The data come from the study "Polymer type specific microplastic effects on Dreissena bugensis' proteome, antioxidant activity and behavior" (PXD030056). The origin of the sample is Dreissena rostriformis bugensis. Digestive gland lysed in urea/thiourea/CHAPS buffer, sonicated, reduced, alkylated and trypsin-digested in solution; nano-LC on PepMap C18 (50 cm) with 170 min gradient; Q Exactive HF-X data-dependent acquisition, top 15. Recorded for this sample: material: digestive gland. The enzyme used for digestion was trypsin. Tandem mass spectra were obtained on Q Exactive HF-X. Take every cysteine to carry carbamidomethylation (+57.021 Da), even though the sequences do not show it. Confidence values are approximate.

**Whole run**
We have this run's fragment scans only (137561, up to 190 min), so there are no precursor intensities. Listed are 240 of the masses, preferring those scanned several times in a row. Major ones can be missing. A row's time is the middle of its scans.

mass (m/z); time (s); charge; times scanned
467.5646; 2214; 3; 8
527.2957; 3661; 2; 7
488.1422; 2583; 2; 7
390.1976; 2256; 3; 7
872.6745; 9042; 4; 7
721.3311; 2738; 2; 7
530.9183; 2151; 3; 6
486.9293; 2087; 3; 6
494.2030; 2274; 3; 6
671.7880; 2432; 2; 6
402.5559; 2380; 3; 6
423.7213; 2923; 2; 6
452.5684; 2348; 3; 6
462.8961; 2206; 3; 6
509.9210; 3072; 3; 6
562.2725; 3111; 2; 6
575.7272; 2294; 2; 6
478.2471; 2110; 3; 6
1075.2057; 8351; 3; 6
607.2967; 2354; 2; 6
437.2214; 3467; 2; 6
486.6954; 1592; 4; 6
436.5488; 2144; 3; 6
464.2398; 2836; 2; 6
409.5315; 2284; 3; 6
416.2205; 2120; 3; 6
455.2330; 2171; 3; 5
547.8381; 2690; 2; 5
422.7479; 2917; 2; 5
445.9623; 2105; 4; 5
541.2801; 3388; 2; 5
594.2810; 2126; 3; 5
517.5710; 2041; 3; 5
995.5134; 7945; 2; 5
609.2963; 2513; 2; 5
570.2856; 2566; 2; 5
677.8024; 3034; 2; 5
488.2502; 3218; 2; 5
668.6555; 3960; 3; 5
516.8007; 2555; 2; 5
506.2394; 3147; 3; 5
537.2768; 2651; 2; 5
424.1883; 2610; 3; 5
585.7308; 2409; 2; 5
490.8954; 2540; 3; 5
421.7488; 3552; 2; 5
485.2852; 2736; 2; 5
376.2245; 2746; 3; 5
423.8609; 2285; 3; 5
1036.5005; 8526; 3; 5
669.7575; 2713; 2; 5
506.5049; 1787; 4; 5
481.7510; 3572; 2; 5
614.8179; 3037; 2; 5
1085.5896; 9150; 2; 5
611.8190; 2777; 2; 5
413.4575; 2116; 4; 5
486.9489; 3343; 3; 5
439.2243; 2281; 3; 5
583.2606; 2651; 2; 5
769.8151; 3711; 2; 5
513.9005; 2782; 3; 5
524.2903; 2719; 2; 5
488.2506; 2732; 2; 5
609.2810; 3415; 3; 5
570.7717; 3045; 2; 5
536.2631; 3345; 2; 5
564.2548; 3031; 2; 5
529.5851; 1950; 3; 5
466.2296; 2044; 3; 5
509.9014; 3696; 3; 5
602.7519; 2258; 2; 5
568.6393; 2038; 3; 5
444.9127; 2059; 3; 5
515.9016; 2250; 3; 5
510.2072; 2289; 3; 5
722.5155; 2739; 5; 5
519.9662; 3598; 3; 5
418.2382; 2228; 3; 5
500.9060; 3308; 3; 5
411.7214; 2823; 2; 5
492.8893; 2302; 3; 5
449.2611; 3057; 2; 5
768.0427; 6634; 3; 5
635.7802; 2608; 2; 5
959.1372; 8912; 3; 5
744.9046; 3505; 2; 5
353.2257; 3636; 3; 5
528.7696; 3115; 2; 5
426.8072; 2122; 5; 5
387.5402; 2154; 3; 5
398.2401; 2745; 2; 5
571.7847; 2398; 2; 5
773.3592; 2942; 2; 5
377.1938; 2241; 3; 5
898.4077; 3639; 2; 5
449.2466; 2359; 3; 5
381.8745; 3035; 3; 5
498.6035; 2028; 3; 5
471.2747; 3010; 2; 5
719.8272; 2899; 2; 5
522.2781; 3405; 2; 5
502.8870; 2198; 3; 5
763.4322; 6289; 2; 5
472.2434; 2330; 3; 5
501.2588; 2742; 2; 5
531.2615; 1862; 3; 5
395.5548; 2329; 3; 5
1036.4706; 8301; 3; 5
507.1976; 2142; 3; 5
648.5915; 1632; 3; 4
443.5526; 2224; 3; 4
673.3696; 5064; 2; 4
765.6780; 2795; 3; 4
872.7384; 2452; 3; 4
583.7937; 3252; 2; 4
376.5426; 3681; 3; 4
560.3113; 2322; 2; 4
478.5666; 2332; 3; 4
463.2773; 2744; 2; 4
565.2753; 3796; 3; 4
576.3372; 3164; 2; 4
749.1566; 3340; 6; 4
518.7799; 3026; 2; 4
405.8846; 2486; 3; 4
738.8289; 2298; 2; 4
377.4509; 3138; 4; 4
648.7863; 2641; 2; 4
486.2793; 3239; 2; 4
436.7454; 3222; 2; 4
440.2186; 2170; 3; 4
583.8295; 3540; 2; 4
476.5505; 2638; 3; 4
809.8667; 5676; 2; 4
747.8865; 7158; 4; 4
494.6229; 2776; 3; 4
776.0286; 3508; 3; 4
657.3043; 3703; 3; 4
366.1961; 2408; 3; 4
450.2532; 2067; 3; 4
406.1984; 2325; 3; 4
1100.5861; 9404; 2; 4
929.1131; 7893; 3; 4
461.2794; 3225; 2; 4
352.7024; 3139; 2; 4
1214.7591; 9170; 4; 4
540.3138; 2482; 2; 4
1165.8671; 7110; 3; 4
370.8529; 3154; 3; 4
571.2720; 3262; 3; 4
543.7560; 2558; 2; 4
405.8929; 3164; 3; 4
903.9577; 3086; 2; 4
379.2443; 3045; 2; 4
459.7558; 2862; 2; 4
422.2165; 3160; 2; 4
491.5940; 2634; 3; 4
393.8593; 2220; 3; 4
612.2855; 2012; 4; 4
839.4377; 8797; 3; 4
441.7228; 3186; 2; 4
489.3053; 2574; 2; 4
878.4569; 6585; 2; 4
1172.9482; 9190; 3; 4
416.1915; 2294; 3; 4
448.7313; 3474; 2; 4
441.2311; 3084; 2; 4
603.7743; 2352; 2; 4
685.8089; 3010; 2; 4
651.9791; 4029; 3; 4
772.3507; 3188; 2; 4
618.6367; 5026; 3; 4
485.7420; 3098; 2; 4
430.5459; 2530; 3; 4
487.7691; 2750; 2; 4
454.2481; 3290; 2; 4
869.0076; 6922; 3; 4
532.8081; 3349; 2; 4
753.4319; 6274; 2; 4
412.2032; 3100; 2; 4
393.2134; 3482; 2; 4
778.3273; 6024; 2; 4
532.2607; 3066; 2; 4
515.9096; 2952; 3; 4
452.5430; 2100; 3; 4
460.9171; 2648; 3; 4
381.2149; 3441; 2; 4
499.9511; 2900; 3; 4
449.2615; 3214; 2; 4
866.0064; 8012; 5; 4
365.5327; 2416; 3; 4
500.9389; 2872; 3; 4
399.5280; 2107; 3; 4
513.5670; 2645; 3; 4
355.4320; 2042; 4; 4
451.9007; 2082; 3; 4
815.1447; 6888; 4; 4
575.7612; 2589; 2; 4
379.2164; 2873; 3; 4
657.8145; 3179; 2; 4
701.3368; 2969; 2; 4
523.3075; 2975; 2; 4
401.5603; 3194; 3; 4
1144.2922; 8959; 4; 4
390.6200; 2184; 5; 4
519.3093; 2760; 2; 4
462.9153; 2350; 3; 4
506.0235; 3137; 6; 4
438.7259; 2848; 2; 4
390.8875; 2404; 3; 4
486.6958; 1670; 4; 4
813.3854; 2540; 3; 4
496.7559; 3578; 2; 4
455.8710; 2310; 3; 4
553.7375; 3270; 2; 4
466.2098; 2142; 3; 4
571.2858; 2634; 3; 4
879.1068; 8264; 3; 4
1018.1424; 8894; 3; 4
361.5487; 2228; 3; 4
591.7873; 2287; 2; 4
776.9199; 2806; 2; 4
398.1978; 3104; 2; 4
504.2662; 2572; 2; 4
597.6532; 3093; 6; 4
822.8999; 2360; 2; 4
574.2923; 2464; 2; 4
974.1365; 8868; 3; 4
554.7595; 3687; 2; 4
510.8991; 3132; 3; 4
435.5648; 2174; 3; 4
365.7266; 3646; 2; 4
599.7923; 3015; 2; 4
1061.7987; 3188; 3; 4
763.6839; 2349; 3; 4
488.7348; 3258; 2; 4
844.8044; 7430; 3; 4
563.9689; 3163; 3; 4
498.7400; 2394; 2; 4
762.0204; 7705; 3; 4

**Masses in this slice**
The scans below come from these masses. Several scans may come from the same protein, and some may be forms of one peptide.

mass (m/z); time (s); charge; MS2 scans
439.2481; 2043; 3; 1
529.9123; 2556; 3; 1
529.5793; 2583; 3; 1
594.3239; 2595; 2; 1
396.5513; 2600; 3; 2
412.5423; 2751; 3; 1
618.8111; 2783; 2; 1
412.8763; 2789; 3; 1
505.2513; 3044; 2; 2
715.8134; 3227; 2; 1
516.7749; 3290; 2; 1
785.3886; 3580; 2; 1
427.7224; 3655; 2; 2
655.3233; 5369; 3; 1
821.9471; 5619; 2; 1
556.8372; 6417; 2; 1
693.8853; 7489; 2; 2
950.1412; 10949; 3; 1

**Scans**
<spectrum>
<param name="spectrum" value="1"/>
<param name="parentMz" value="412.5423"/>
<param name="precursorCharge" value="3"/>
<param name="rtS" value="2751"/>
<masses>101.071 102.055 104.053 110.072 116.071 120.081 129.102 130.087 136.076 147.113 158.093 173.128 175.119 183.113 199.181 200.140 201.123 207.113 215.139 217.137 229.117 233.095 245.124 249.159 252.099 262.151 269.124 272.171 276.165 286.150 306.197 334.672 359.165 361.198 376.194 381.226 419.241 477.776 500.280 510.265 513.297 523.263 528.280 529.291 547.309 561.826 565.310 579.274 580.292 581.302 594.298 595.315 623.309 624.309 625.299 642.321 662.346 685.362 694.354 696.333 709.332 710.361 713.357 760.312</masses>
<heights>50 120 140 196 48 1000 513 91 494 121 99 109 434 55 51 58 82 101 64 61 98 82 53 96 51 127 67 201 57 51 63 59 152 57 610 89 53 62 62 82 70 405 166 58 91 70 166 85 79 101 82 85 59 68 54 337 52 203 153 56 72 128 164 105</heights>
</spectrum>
Suggested sequence: ERLENAFNSR
Assignment confidence: 99%
Close rivals: -
Protein: Peptidase M3A/M3B catalytic domain-containing protein (DPMN_137529, A0A9D4G236, Dreissena polymorpha)
Assigned peaks: y1 175.119, y2 262.151, y3 376.194, y4 523.263, y5 594.298, b2 286.150, b4 528.280, b5 642.321, b6 713.357, y1-NH3 158.093, y2-NH3 245.124, y3-NH3 359.165, b2-NH3 269.124, b3-H2O 381.226, b4-H2O 510.265, b5-H2O 624.309, b5-NH3 625.299, b6-NH3 696.333, a1 102.055, a4 500.280, a6 685.362, immonium F 120.081

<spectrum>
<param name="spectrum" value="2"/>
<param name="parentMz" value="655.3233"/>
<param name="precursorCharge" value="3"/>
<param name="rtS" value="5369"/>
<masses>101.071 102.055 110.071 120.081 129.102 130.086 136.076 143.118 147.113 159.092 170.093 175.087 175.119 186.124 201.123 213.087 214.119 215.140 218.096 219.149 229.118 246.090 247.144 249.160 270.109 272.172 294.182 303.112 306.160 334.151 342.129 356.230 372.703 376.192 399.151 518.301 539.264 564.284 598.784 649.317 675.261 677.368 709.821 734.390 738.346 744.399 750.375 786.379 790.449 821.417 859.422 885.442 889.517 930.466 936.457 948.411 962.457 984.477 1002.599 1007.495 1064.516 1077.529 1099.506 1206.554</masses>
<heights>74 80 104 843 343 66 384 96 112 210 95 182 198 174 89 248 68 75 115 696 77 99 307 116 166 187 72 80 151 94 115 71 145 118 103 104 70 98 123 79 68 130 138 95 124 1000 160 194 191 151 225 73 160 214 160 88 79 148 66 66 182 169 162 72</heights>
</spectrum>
Suggested sequence: FLDLGPDEFADPETNKR
Assignment confidence: 90%
Close rivals: -
Protein: ethanolamine kinase (DPMN_001316, A0A9D4MKQ4, Dreissena polymorpha)
Assigned peaks: y1 175.119, y4 518.301, y6 744.399, y6(2+) 372.703, y7 859.422, y8 930.466, y9 1077.529, y9(2+) 539.264, y10 1206.554, y12(2+) 709.821, y13(2+) 738.346, b3 376.192, y14-NH3(2+) 786.379, precursor-H2O(3+) 649.317, int GPD 270.109, int PDE 342.129, int GPDE 399.151, int PDEFAD 675.261, immonium E 102.055, immonium F 120.081
Apparently also in the isolation window: GAKVEYQDALVLLCEKK (3+), giving y1 147.113, b4 356.230, y5 677.368, y6 790.449, y7 889.517, b9 962.457, y8 1002.599

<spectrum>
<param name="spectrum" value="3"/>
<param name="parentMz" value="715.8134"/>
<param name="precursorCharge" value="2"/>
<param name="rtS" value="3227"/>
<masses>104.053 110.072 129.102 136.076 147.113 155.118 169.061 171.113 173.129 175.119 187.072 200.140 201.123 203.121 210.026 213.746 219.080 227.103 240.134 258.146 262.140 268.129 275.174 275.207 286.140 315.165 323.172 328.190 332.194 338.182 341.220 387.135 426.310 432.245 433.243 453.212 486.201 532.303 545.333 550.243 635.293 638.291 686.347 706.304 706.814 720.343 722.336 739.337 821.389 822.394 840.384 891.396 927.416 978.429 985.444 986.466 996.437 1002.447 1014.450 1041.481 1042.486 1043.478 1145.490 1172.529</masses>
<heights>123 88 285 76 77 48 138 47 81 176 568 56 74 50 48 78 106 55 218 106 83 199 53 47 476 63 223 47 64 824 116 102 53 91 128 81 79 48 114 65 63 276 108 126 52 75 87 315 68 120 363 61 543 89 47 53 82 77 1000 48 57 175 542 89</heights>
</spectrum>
Suggested sequence: EGVMSSTTGQDYR
Assignment confidence: 99%
Close rivals: -
Protein: Peptidase M3A/M3B catalytic domain-containing protein (DPMN_137529, A0A9D4G236, Dreissena polymorpha)
Assigned peaks: y1 175.119, y2 338.182, y3 453.212, y5 638.291, y6 739.337, y7 840.384, y8 927.416, y9 1014.450, y10 1145.490, b2 187.072, b3 286.140, b10 978.429, y9-H2O 996.437, b2-H2O 169.061, b3-H2O 268.129, b5-H2O 486.201, a3 258.146, precursor-H2O(2+) 706.814, int MS 219.080, immonium M 104.053, immonium Y 136.076

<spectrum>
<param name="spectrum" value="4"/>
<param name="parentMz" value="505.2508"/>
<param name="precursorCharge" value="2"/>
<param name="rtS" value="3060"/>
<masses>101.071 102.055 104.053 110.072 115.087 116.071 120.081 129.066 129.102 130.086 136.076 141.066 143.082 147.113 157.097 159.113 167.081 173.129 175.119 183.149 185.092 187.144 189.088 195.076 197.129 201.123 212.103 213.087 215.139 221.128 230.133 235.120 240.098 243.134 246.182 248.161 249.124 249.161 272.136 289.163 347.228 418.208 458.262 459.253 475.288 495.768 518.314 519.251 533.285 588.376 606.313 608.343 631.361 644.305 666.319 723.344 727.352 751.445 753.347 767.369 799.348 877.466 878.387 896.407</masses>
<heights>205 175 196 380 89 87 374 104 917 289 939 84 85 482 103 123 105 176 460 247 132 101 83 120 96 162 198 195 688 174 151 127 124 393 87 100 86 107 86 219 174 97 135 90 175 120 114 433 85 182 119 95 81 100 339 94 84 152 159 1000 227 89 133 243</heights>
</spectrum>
Suggested sequence: LETFTENR
Assignment confidence: 99%
Close rivals: -
Protein: Uncharacterized protein (DPMN_131656, A0A9D4FRV3, Dreissena polymorpha)
Assigned peaks: y1 175.119, y2 289.163, y3 418.208, y4 519.251, y5 666.319, y6 767.369, y7 896.407, b2 243.134, y2-NH3 272.136, y7-H2O 878.387, a2 215.139, immonium E 102.055, immonium F 120.081

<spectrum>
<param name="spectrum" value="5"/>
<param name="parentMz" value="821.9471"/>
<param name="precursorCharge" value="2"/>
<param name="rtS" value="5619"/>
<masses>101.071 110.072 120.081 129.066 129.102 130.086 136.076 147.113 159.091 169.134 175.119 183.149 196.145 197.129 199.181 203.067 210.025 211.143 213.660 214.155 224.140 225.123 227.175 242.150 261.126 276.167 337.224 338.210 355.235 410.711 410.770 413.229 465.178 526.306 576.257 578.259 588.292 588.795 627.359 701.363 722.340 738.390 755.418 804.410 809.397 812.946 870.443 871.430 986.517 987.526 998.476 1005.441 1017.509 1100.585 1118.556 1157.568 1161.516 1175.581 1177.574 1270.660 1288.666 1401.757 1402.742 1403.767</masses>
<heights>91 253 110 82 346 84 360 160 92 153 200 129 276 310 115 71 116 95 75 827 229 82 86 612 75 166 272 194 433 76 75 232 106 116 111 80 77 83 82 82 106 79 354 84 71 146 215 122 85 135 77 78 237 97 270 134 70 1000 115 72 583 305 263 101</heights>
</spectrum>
Suggested sequence: QILLGTFDQTIHTR
Assignment confidence: 99%
Close rivals: -
Protein: Peptidase M3A/M3B catalytic domain-containing protein (DPMN_137529, A0A9D4G236, Dreissena polymorpha)
Assigned peaks: y1 175.119, y2 276.167, y3 413.229, y4 526.306, y5 627.359, y6 755.418, y7 870.443, y8 1017.509, y9 1118.556, y10 1175.581, y10(2+) 588.292, y11 1288.666, y12 1401.757, b2 242.150, b3 355.235, y6-NH3 738.390, y10-H2O 1157.568, y11-H2O 1270.660, b2-H2O 224.140, b2-NH3 225.123, b3-H2O 337.224, b3-NH3 338.210, a1 101.071, a2 214.155, precursor-H2O(2+) 812.946, int IL-CO 199.181, int IL 227.175, immonium H 110.072, immonium F 120.081, y10(2+) 13C 588.795

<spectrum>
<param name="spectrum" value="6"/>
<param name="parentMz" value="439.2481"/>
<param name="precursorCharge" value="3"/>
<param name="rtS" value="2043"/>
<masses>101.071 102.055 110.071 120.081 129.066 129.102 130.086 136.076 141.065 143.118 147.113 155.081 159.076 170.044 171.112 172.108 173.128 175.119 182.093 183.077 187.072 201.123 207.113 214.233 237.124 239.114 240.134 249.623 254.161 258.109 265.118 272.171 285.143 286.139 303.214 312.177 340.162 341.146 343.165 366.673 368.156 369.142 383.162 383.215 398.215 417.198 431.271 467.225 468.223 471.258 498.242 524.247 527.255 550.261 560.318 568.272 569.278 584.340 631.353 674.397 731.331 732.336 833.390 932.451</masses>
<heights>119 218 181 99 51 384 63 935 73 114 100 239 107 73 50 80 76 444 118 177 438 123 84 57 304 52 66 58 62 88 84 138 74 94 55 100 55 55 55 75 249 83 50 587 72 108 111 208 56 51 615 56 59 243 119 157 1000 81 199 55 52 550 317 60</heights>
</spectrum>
Suggested sequence: KGLDGLTAEQKR
Assignment confidence: 90%
Close rivals: -
Protein: Peptidase M3A/M3B catalytic domain-containing protein (DPMN_137529, A0A9D4G236, Dreissena polymorpha)
Assigned peaks: y1 175.119, y2 303.214, y3 431.271, y4 560.318, y5 631.353, b5 471.258, b6 584.340, immonium Q 101.071, immonium E 102.055
Apparently also in the isolation window: QAGEVTYADAHR (3+), giving y2 312.177, y3 383.215, y4 498.242, y5 569.278, y7 833.390

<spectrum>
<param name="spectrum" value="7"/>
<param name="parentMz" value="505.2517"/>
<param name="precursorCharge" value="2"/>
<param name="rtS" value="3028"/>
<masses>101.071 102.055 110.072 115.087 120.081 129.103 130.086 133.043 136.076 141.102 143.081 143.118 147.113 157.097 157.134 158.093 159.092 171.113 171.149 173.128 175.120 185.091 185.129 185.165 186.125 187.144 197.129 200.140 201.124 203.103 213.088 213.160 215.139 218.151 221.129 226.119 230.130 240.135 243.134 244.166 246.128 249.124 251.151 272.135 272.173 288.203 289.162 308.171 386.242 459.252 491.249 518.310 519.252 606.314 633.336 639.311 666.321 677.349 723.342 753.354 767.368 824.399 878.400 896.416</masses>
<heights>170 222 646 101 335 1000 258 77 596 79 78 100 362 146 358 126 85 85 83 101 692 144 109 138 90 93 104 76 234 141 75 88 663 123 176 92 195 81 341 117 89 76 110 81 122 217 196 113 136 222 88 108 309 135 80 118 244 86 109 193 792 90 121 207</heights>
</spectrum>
Same precursor as scan 4. The peaks in common include scan 4's b2, y1, y2, y4, y5, y6 and y7.
Suggested sequence: LETFTENR
Assignment confidence: 99%
Close rivals: -
Protein: Uncharacterized protein (DPMN_131656, A0A9D4FRV3, Dreissena polymorpha)
Assigned peaks: y1 175.120, y2 289.162, y4 519.252, y5 666.321, y6 767.368, y7 896.416, b2 243.134, b4 491.249, y1-NH3 158.093, y2-NH3 272.135, y7-H2O 878.400, a2 215.139, immonium E 102.055, immonium F 120.081

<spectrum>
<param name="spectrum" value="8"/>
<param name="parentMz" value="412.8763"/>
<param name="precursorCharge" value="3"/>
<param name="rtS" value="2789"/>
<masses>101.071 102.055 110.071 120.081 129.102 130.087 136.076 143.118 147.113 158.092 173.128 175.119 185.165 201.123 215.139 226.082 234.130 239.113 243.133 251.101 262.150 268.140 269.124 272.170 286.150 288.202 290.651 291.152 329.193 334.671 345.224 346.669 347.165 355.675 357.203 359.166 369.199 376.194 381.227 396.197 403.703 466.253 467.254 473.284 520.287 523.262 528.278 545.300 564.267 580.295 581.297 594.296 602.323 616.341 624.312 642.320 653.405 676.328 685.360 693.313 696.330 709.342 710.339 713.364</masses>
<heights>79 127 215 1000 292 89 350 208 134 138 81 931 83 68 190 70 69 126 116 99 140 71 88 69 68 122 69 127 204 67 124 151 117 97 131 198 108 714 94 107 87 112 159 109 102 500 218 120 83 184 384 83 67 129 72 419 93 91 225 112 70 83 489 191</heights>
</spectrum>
Suggested sequence: ERLENAFNSR as its M+1 isotope
Assignment confidence: 99%
Close rivals: -
Protein: Peptidase M3A/M3B catalytic domain-containing protein (DPMN_137529, A0A9D4G236, Dreissena polymorpha)
Assigned peaks: y1 175.119, y2 262.150, y3 376.194, y4 523.262, y5 594.296, b2 286.150, b4 528.278, b5 642.320, b6 713.364, y1-NH3 158.092, y3-NH3 359.166, b2-H2O 268.140, b2-NH3 269.124, b3-H2O 381.227, b5-H2O 624.312, b6-NH3 696.330, a1 102.055, a6 685.360, int LE-CO 215.139, int LE 243.133, immonium F 120.081

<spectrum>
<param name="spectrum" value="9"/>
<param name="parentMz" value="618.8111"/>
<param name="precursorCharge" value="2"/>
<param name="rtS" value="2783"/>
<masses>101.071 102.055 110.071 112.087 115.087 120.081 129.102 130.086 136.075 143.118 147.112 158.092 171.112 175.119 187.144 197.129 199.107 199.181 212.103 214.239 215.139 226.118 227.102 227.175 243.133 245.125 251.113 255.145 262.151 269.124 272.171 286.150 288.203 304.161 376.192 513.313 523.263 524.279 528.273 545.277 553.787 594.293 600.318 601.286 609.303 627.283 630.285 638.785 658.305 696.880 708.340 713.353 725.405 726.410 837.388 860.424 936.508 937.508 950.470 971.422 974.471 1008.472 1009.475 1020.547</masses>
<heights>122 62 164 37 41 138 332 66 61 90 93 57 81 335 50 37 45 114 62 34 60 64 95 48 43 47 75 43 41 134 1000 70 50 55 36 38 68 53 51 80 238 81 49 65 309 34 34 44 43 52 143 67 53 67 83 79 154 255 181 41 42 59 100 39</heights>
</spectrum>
Suggested sequence: ERLENAFNSR as its M+1 isotope
Assignment confidence: 99%
Close rivals: -
Protein: Peptidase M3A/M3B catalytic domain-containing protein (DPMN_137529, A0A9D4G236, Dreissena polymorpha)
Assigned peaks: y1 175.119, y2 262.151, y3 376.192, y4 523.263, y5 594.293, y6 708.340, y7 837.388, y8 950.470, y9(2+) 553.787, b2 286.150, b4 528.273, b6 713.353, b7 860.424, b8 974.471, y1-NH3 158.092, y2-NH3 245.125, y9-NH3(2+) 545.277, b2-NH3 269.124, a1 102.055, precursor-H2O(2+) 609.303, immonium R-NH3 112.087, immonium F 120.081

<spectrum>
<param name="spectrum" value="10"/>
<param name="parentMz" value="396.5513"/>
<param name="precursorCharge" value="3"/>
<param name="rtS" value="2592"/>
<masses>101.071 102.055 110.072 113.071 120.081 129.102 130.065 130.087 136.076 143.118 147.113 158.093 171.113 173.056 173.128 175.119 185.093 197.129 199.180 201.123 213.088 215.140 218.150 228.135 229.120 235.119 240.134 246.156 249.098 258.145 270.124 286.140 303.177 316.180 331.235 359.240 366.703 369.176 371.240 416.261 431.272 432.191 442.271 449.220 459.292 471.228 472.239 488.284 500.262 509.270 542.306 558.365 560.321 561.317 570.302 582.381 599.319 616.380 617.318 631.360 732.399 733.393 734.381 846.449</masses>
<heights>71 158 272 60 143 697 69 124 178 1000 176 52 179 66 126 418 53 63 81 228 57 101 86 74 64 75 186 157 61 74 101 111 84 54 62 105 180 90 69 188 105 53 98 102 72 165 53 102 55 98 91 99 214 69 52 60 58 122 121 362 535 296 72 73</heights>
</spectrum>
Against scan 6, the neutral mass is about 128.09 Da lighter. Recurring here: scan 6's y1, y3 and y4.
Suggested sequence: GLDGLTAEQKR
Assignment confidence: 99%
Close rivals: -
Protein: Peptidase M3A/M3B catalytic domain-containing protein (DPMN_137529, A0A9D4G236, Dreissena polymorpha)
Assigned peaks: y1 175.119, y3 431.272, y4 560.321, y5(2+) 316.180, y6 732.399, y6(2+) 366.703, y9(2+) 509.270, b2 171.113, b3 286.140, y1-NH3 158.093, y4-H2O 542.306, y9-H2O(2+) 500.262, a2 143.118, a3 258.145, immonium Q 101.071, immonium E 102.055
Apparently also in the isolation window: KMGDQAVQLAK (3+), giving y1 147.113, y2 218.150, y3 331.235, b4 432.191, y4 459.292, y5 558.365

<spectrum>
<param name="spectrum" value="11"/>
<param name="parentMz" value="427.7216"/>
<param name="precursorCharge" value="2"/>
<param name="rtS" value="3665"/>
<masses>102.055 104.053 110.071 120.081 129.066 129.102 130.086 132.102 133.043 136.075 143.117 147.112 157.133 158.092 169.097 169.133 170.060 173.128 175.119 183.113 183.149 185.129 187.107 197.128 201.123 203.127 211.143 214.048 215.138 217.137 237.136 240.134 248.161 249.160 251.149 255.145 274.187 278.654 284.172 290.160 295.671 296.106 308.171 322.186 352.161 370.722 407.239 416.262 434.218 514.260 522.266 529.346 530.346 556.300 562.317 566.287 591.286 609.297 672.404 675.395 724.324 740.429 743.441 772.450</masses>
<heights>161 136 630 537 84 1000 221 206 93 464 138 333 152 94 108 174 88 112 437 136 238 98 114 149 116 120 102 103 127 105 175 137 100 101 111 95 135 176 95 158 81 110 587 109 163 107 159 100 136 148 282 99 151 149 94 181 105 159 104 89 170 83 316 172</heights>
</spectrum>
Suggested sequence: GLHVDSNL
Assignment confidence: 80%
Close rivals: -
Protein: Peptidase M3A/M3B catalytic domain-containing protein (DPMN_137529, A0A9D4G236, Dreissena polymorpha), if the peptide is right
Assigned peaks: y1 132.102, b3 308.171, b4 407.239, b5 522.266, b6 609.297, b3-H2O 290.160, b6-H2O 591.286, a2 143.117, int HVD 352.161, immonium H 110.071

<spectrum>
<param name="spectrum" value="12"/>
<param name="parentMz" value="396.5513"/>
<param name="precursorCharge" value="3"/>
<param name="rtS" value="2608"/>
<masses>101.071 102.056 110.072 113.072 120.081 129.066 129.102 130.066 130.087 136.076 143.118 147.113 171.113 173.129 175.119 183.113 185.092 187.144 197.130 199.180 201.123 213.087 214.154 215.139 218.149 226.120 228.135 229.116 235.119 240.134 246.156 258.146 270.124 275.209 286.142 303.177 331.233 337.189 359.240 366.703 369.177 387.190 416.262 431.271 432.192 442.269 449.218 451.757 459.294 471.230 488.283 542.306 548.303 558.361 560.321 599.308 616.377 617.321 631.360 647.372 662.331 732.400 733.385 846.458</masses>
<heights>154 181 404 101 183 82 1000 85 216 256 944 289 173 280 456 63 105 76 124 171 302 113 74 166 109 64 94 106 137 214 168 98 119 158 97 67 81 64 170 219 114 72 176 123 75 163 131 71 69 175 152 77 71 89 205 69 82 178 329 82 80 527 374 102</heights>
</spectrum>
Same precursor as scan 10 and at about the same time. Recurring here: that scan's b2, b3, y1, y3, y4, y6 and y6(2+).
Suggested sequence: GLDGLTAEQKR
Assignment confidence: 99%
Close rivals: -
Protein: Peptidase M3A/M3B catalytic domain-containing protein (DPMN_137529, A0A9D4G236, Dreissena polymorpha)
Assigned peaks: y1 175.119, y3 431.271, y4 560.321, y6 732.400, y6(2+) 366.703, y8(2+) 451.757, b2 171.113, b3 286.142, y4-H2O 542.306, a2 143.118, a3 258.146, int DGLT 387.190, immonium Q 101.071, immonium E 102.056
Apparently also in the isolation window: KMGDQAVQLAK (3+), giving y1 147.113, y2 218.149, y3 331.233, b4 432.192, y4 459.294, y5 558.361

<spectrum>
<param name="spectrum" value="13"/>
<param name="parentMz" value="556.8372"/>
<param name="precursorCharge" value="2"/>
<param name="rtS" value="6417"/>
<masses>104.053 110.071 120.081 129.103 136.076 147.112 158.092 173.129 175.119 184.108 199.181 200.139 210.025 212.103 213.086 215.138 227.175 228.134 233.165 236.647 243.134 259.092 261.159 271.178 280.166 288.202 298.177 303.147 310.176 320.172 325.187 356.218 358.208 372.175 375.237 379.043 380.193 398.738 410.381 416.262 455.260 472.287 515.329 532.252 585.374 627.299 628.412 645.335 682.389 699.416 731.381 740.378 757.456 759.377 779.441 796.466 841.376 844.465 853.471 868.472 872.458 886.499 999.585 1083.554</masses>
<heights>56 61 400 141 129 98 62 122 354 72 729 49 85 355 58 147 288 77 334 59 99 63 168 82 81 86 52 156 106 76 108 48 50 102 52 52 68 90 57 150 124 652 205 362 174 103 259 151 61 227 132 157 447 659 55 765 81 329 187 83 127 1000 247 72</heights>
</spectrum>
Suggested sequence: ILEELVQLR
Assignment confidence: 99%
Close rivals: -
Protein: Peptidase M3A/M3B catalytic domain-containing protein (DPMN_137529, A0A9D4G236, Dreissena polymorpha)
Assigned peaks: y1 175.119, y2 288.202, y3 416.262, y4 515.329, y5 628.412, y6 757.456, y7 886.499, y8 999.585, b2 227.175, b3 356.218, y1-NH3 158.092, y2-NH3 271.178, a2 199.181, int LEE 372.175

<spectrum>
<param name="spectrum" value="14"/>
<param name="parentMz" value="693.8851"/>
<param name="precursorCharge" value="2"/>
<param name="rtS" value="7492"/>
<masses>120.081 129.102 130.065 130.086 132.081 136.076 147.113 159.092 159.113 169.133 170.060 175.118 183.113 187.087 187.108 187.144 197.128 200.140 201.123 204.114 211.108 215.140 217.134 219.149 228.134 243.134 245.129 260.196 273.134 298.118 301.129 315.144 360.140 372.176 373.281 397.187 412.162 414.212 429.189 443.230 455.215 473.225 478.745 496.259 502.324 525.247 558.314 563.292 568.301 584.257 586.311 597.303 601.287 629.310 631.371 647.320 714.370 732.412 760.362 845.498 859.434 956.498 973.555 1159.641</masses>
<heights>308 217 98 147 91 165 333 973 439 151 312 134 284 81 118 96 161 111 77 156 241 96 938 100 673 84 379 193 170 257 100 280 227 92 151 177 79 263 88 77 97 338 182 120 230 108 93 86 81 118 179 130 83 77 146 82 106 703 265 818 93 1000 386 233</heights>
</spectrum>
Suggested sequence: LNWQITEELIK
Assignment confidence: 99%
Close rivals: -
Protein: Peptidase M3A/M3B catalytic domain-containing protein (DPMN_137529, A0A9D4G236, Dreissena polymorpha)
Assigned peaks: y1 147.113, y2 260.196, y3 373.281, y4 502.324, y5 631.371, y6 732.412, y7 845.498, y8 973.555, y9 1159.641, b2 228.134, b3 414.212, y1-H2O 129.102, y1-NH3 130.086, b2-NH3 211.108, b3-NH3 397.187, b4-NH3 525.247, a2 200.140, int TEE 360.140, int EEL 372.176, int NWQ 429.189, int ITEE 473.225, immonium W 159.092

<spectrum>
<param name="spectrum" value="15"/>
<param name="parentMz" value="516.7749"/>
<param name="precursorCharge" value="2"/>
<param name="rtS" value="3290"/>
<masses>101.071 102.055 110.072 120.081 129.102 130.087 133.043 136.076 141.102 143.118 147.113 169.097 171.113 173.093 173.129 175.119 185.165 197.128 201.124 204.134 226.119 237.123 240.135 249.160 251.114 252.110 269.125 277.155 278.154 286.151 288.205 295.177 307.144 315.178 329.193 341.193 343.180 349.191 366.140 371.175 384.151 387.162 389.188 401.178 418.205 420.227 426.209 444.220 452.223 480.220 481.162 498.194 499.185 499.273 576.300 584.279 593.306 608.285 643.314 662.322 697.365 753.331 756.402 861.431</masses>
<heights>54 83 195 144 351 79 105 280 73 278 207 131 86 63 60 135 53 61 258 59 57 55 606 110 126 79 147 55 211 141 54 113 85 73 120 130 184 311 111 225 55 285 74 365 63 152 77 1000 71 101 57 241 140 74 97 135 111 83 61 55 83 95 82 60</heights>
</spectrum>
Suggested sequence: GLDGLTAEQK as its M+1 isotope
Assignment confidence: 50%
Close rivals: -
Protein: Peptidase M3A/M3B catalytic domain-containing protein (DPMN_137529, A0A9D4G236, Dreissena polymorpha), if the peptide is right
Assigned peaks: y1 147.113, y5 576.300, y8 861.431, b2 171.113, y1-H2O 129.102, y1-NH3 130.087, a2 143.118, immonium Q 101.071, immonium E 102.055

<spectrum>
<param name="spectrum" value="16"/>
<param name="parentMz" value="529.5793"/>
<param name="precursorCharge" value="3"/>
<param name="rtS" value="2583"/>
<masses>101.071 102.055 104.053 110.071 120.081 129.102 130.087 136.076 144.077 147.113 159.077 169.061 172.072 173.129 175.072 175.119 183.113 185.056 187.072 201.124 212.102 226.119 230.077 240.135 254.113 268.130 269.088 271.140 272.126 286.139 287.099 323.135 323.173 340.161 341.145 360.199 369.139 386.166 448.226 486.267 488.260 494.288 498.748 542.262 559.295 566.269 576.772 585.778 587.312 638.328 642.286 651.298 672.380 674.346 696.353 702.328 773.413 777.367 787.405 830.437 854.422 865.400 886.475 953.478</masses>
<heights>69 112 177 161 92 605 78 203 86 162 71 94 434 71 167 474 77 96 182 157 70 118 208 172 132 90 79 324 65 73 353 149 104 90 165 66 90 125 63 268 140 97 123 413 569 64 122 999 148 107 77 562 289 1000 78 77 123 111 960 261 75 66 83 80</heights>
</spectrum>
Relative to scan 3, this peptide measures about 156.10 Da heavier. The peaks in common include scan 3's b2, b3 and y1. Shifted by that mass: that scan's y2 to 494.288 (y3 here).
Suggested sequence: EGVMSSTTGQDYRR
Assignment confidence: 99%
Close rivals: -
Protein: Peptidase M3A/M3B catalytic domain-containing protein (DPMN_137529, A0A9D4G236, Dreissena polymorpha)
Assigned peaks: y1 175.119, y3 494.288, y7(2+) 448.226, y8(2+) 498.748, y9(2+) 542.262, y10(2+) 585.778, y11(2+) 651.298, b2 187.072, b3 286.139, y6-NH3 777.367, y10-H2O(2+) 576.772, y11-H2O(2+) 642.286, b2-H2O 169.061, b3-H2O 268.130, a1 102.055, a2 159.077, immonium Q 101.071, immonium M 104.053, immonium Y 136.076

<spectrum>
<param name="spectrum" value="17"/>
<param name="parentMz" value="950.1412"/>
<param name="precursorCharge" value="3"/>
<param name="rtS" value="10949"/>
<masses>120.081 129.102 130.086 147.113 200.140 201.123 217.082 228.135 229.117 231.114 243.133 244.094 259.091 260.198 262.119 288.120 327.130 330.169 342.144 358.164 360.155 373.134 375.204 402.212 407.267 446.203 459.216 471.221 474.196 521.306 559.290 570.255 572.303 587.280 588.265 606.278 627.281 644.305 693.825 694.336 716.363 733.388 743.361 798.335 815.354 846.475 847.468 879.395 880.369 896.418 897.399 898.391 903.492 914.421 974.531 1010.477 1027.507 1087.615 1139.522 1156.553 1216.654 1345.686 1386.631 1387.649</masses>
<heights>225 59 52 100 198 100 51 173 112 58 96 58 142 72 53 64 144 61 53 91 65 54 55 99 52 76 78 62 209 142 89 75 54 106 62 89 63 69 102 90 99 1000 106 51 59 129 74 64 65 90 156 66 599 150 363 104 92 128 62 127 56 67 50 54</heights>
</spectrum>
Suggested sequence: NLNEENTVLEFTVEELAGLPDNFIK
Assignment confidence: 99%
Close rivals: -
Protein: Peptidase M3A/M3B catalytic domain-containing protein (DPMN_137529, A0A9D4G236, Dreissena polymorpha)
Assigned peaks: y1 147.113, y2 260.198, y3 407.267, y4 521.306, y6 733.388, y7 846.475, y8 903.492, y9 974.531, y10 1087.615, y11 1216.654, b2 228.135, b4 471.221, b7 815.354, b8 914.421, b9 1027.507, b10 1156.553, y1-H2O 129.102, y1-NH3 130.086, y6-NH3 716.363, b7-NH3 798.335, b8-H2O 896.418, b8-NH3 897.399, b9-NH3 1010.477, b10-NH3 1139.522, b12-NH3 1387.649, a2 200.140, int TV 201.123, int VE 229.117, int LE 243.133, int NE 244.094, int EE 259.091, int NF 262.119, int PDN 327.130, int TVE 330.169, int VEE 358.164, int NEE 373.134, int NFI 375.204, int PDNF 474.196, int PDNFI 587.280, immonium F 120.081

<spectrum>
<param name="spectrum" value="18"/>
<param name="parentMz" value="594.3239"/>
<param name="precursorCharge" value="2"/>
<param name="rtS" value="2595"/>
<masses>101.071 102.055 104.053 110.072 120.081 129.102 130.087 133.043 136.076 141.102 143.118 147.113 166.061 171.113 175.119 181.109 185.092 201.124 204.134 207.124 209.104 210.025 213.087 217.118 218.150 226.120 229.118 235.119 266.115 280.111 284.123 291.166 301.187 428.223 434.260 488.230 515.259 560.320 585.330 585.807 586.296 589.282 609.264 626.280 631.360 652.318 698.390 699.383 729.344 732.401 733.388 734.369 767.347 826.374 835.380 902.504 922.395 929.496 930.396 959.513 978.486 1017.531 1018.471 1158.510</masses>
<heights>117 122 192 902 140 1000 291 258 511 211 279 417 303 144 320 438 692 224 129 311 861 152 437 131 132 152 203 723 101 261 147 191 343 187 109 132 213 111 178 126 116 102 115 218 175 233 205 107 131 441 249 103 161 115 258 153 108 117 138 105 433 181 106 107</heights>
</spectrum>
Same neutral mass as scan 10, at another charge and at about the same time. Shared peaks include scan 10's b2, y1, y4 and y6.
Suggested sequence: GLDGLTAEQKR
Assignment confidence: 90%
Close rivals: -
Protein: Peptidase M3A/M3B catalytic domain-containing protein (DPMN_137529, A0A9D4G236, Dreissena polymorpha)
Assigned peaks: y1 175.119, y4 560.320, y5 631.360, y6 732.401, y8 902.504, y9 1017.531, b2 171.113, a2 143.118, precursor-NH3(2+) 585.807, immonium Q 101.071, immonium E 102.055
Apparently also in the isolation window: DPAGMPHPDGNKDLYDHSHGSK (4+), giving y1 147.113, b2 213.087, b3 284.123, y3 291.166, y4 428.223, y5 515.259, y6 652.318, y7 767.347

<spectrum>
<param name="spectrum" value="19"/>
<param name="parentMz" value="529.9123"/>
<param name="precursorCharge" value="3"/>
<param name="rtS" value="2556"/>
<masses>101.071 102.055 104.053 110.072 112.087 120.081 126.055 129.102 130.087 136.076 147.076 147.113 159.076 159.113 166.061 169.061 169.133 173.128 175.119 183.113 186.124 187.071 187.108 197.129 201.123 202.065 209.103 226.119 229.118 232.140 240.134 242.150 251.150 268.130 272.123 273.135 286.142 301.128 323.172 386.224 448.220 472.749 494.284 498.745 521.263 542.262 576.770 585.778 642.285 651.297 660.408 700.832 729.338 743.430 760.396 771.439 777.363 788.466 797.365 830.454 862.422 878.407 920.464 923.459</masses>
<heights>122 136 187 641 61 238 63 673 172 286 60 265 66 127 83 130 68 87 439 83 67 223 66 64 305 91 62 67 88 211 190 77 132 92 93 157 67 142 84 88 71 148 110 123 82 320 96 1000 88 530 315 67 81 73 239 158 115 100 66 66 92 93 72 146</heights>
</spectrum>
Suggested sequence: EGVMSSTTGQDYRR as its M+1 isotope
Assignment confidence: 99%
Close rivals: -
Protein: Peptidase M3A/M3B catalytic domain-containing protein (DPMN_137529, A0A9D4G236, Dreissena polymorpha)
Assigned peaks: y1 175.119, y3 494.284, y7(2+) 448.220, y8(2+) 498.745, y9(2+) 542.262, y10(2+) 585.778, y11(2+) 651.297, y12(2+) 700.832, y13(2+) 729.338, b2 187.071, b3 286.142, y6-NH3 777.363, y7-NH3 878.407, y10-H2O(2+) 576.770, y11-H2O(2+) 642.285, b2-H2O 169.061, b3-H2O 268.130, a1 102.055, a2 159.076, immonium Q 101.071, immonium M 104.053, immonium R-NH3 112.087, immonium Y 136.076

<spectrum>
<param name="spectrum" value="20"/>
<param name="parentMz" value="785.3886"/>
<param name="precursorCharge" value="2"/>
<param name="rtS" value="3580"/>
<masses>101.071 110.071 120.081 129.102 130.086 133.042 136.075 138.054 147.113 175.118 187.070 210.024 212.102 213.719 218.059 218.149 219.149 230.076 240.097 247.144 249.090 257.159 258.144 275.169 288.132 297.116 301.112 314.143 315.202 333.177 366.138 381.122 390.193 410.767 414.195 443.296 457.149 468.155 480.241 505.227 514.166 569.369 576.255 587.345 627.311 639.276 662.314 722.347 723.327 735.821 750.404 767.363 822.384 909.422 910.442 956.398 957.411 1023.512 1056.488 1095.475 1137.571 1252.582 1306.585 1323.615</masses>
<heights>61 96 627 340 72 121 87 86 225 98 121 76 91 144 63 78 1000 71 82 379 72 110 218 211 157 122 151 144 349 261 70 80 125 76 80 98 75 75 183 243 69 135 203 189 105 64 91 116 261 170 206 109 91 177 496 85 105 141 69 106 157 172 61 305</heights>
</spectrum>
Suggested sequence: FVADNLCYGSKPAK
Assignment confidence: 99%
Close rivals: -
Protein: Uncharacterized protein (DPMN_131656, A0A9D4FRV3, Dreissena polymorpha)
Assigned peaks: y1 147.113, y2 218.149, y3 315.202, y4 443.296, y6 587.345, y7 750.404, y8 910.442, y9 1023.512, y10 1137.571, y11 1252.582, y12 1323.615, y12(2+) 662.314, b2 247.144, y1-H2O 129.102, y1-NH3 130.086, y12-NH3 1306.585, a2 219.149, int AD 187.070, int DN 230.076, int ADN 301.112, int CYG 381.122, int ADNL 414.195, int CYGS 468.155, immonium F 120.081, immonium C(cam) 133.042, immonium Y 136.075

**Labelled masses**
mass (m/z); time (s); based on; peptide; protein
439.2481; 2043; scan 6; KGLDGLTAEQKR; Peptidase M3A/M3B catalytic domain-containing protein (A0A9D4G236)
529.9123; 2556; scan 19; EGVMSSTTGQDYRR as its M+1 isotope; Peptidase M3A/M3B catalytic domain-containing protein (A0A9D4G236)
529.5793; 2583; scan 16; EGVMSSTTGQDYRR; Peptidase M3A/M3B catalytic domain-containing protein (A0A9D4G236)
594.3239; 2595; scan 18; GLDGLTAEQKR; Peptidase M3A/M3B catalytic domain-containing protein (A0A9D4G236)
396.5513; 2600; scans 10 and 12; GLDGLTAEQKR; Peptidase M3A/M3B catalytic domain-containing protein (A0A9D4G236)
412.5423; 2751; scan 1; ERLENAFNSR; Peptidase M3A/M3B catalytic domain-containing protein (A0A9D4G236)
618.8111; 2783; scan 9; ERLENAFNSR as its M+1 isotope; Peptidase M3A/M3B catalytic domain-containing protein (A0A9D4G236)
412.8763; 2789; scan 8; ERLENAFNSR as its M+1 isotope; Peptidase M3A/M3B catalytic domain-containing protein (A0A9D4G236)
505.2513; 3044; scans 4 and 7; LETFTENR; Uncharacterized protein (A0A9D4FRV3)
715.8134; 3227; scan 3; EGVMSSTTGQDYR; Peptidase M3A/M3B catalytic domain-containing protein (A0A9D4G236)
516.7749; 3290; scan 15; GLDGLTAEQK as its M+1 isotope (only a guess); Peptidase M3A/M3B catalytic domain-containing protein (A0A9D4G236), if the peptide is right
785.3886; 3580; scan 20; FVADNLCYGSKPAK; Uncharacterized protein (A0A9D4FRV3)
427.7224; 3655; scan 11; GLHVDSNL (uncertain); Peptidase M3A/M3B catalytic domain-containing protein (A0A9D4G236), if the peptide is right
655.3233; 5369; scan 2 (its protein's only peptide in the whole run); FLDLGPDEFADPETNKR; ethanolamine kinase (A0A9D4MKQ4) (rests on one peptide)
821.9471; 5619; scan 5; QILLGTFDQTIHTR; Peptidase M3A/M3B catalytic domain-containing protein (A0A9D4G236)
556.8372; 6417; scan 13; ILEELVQLR; Peptidase M3A/M3B catalytic domain-containing protein (A0A9D4G236)
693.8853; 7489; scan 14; LNWQITEELIK; Peptidase M3A/M3B catalytic domain-containing protein (A0A9D4G236)
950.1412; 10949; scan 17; NLNEENTVLEFTVEELAGLPDNFIK; Peptidase M3A/M3B catalytic domain-containing protein (A0A9D4G236)

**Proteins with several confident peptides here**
- Scans 1, 3, 5, 6, 8, 9, 10, 12, 13, 14, 16, 17, 18 and 19: 9 peptides of Peptidase M3A/M3B catalytic domain-containing protein (DPMN_137529, A0A9D4G236, Dreissena polymorpha). These scans cover residues 9-19, 113-124, 165-189, 222-231, 239-247, 538-551 and 614-627 of its 667 residues. Scans 11 and 15 may belong here too.
- Scans 4, 7 and 20: 2 peptides of Uncharacterized protein (DPMN_131656, A0A9D4FRV3, Dreissena polymorpha). These scans cover residues 105-118 and 135-142 of its 321 residues.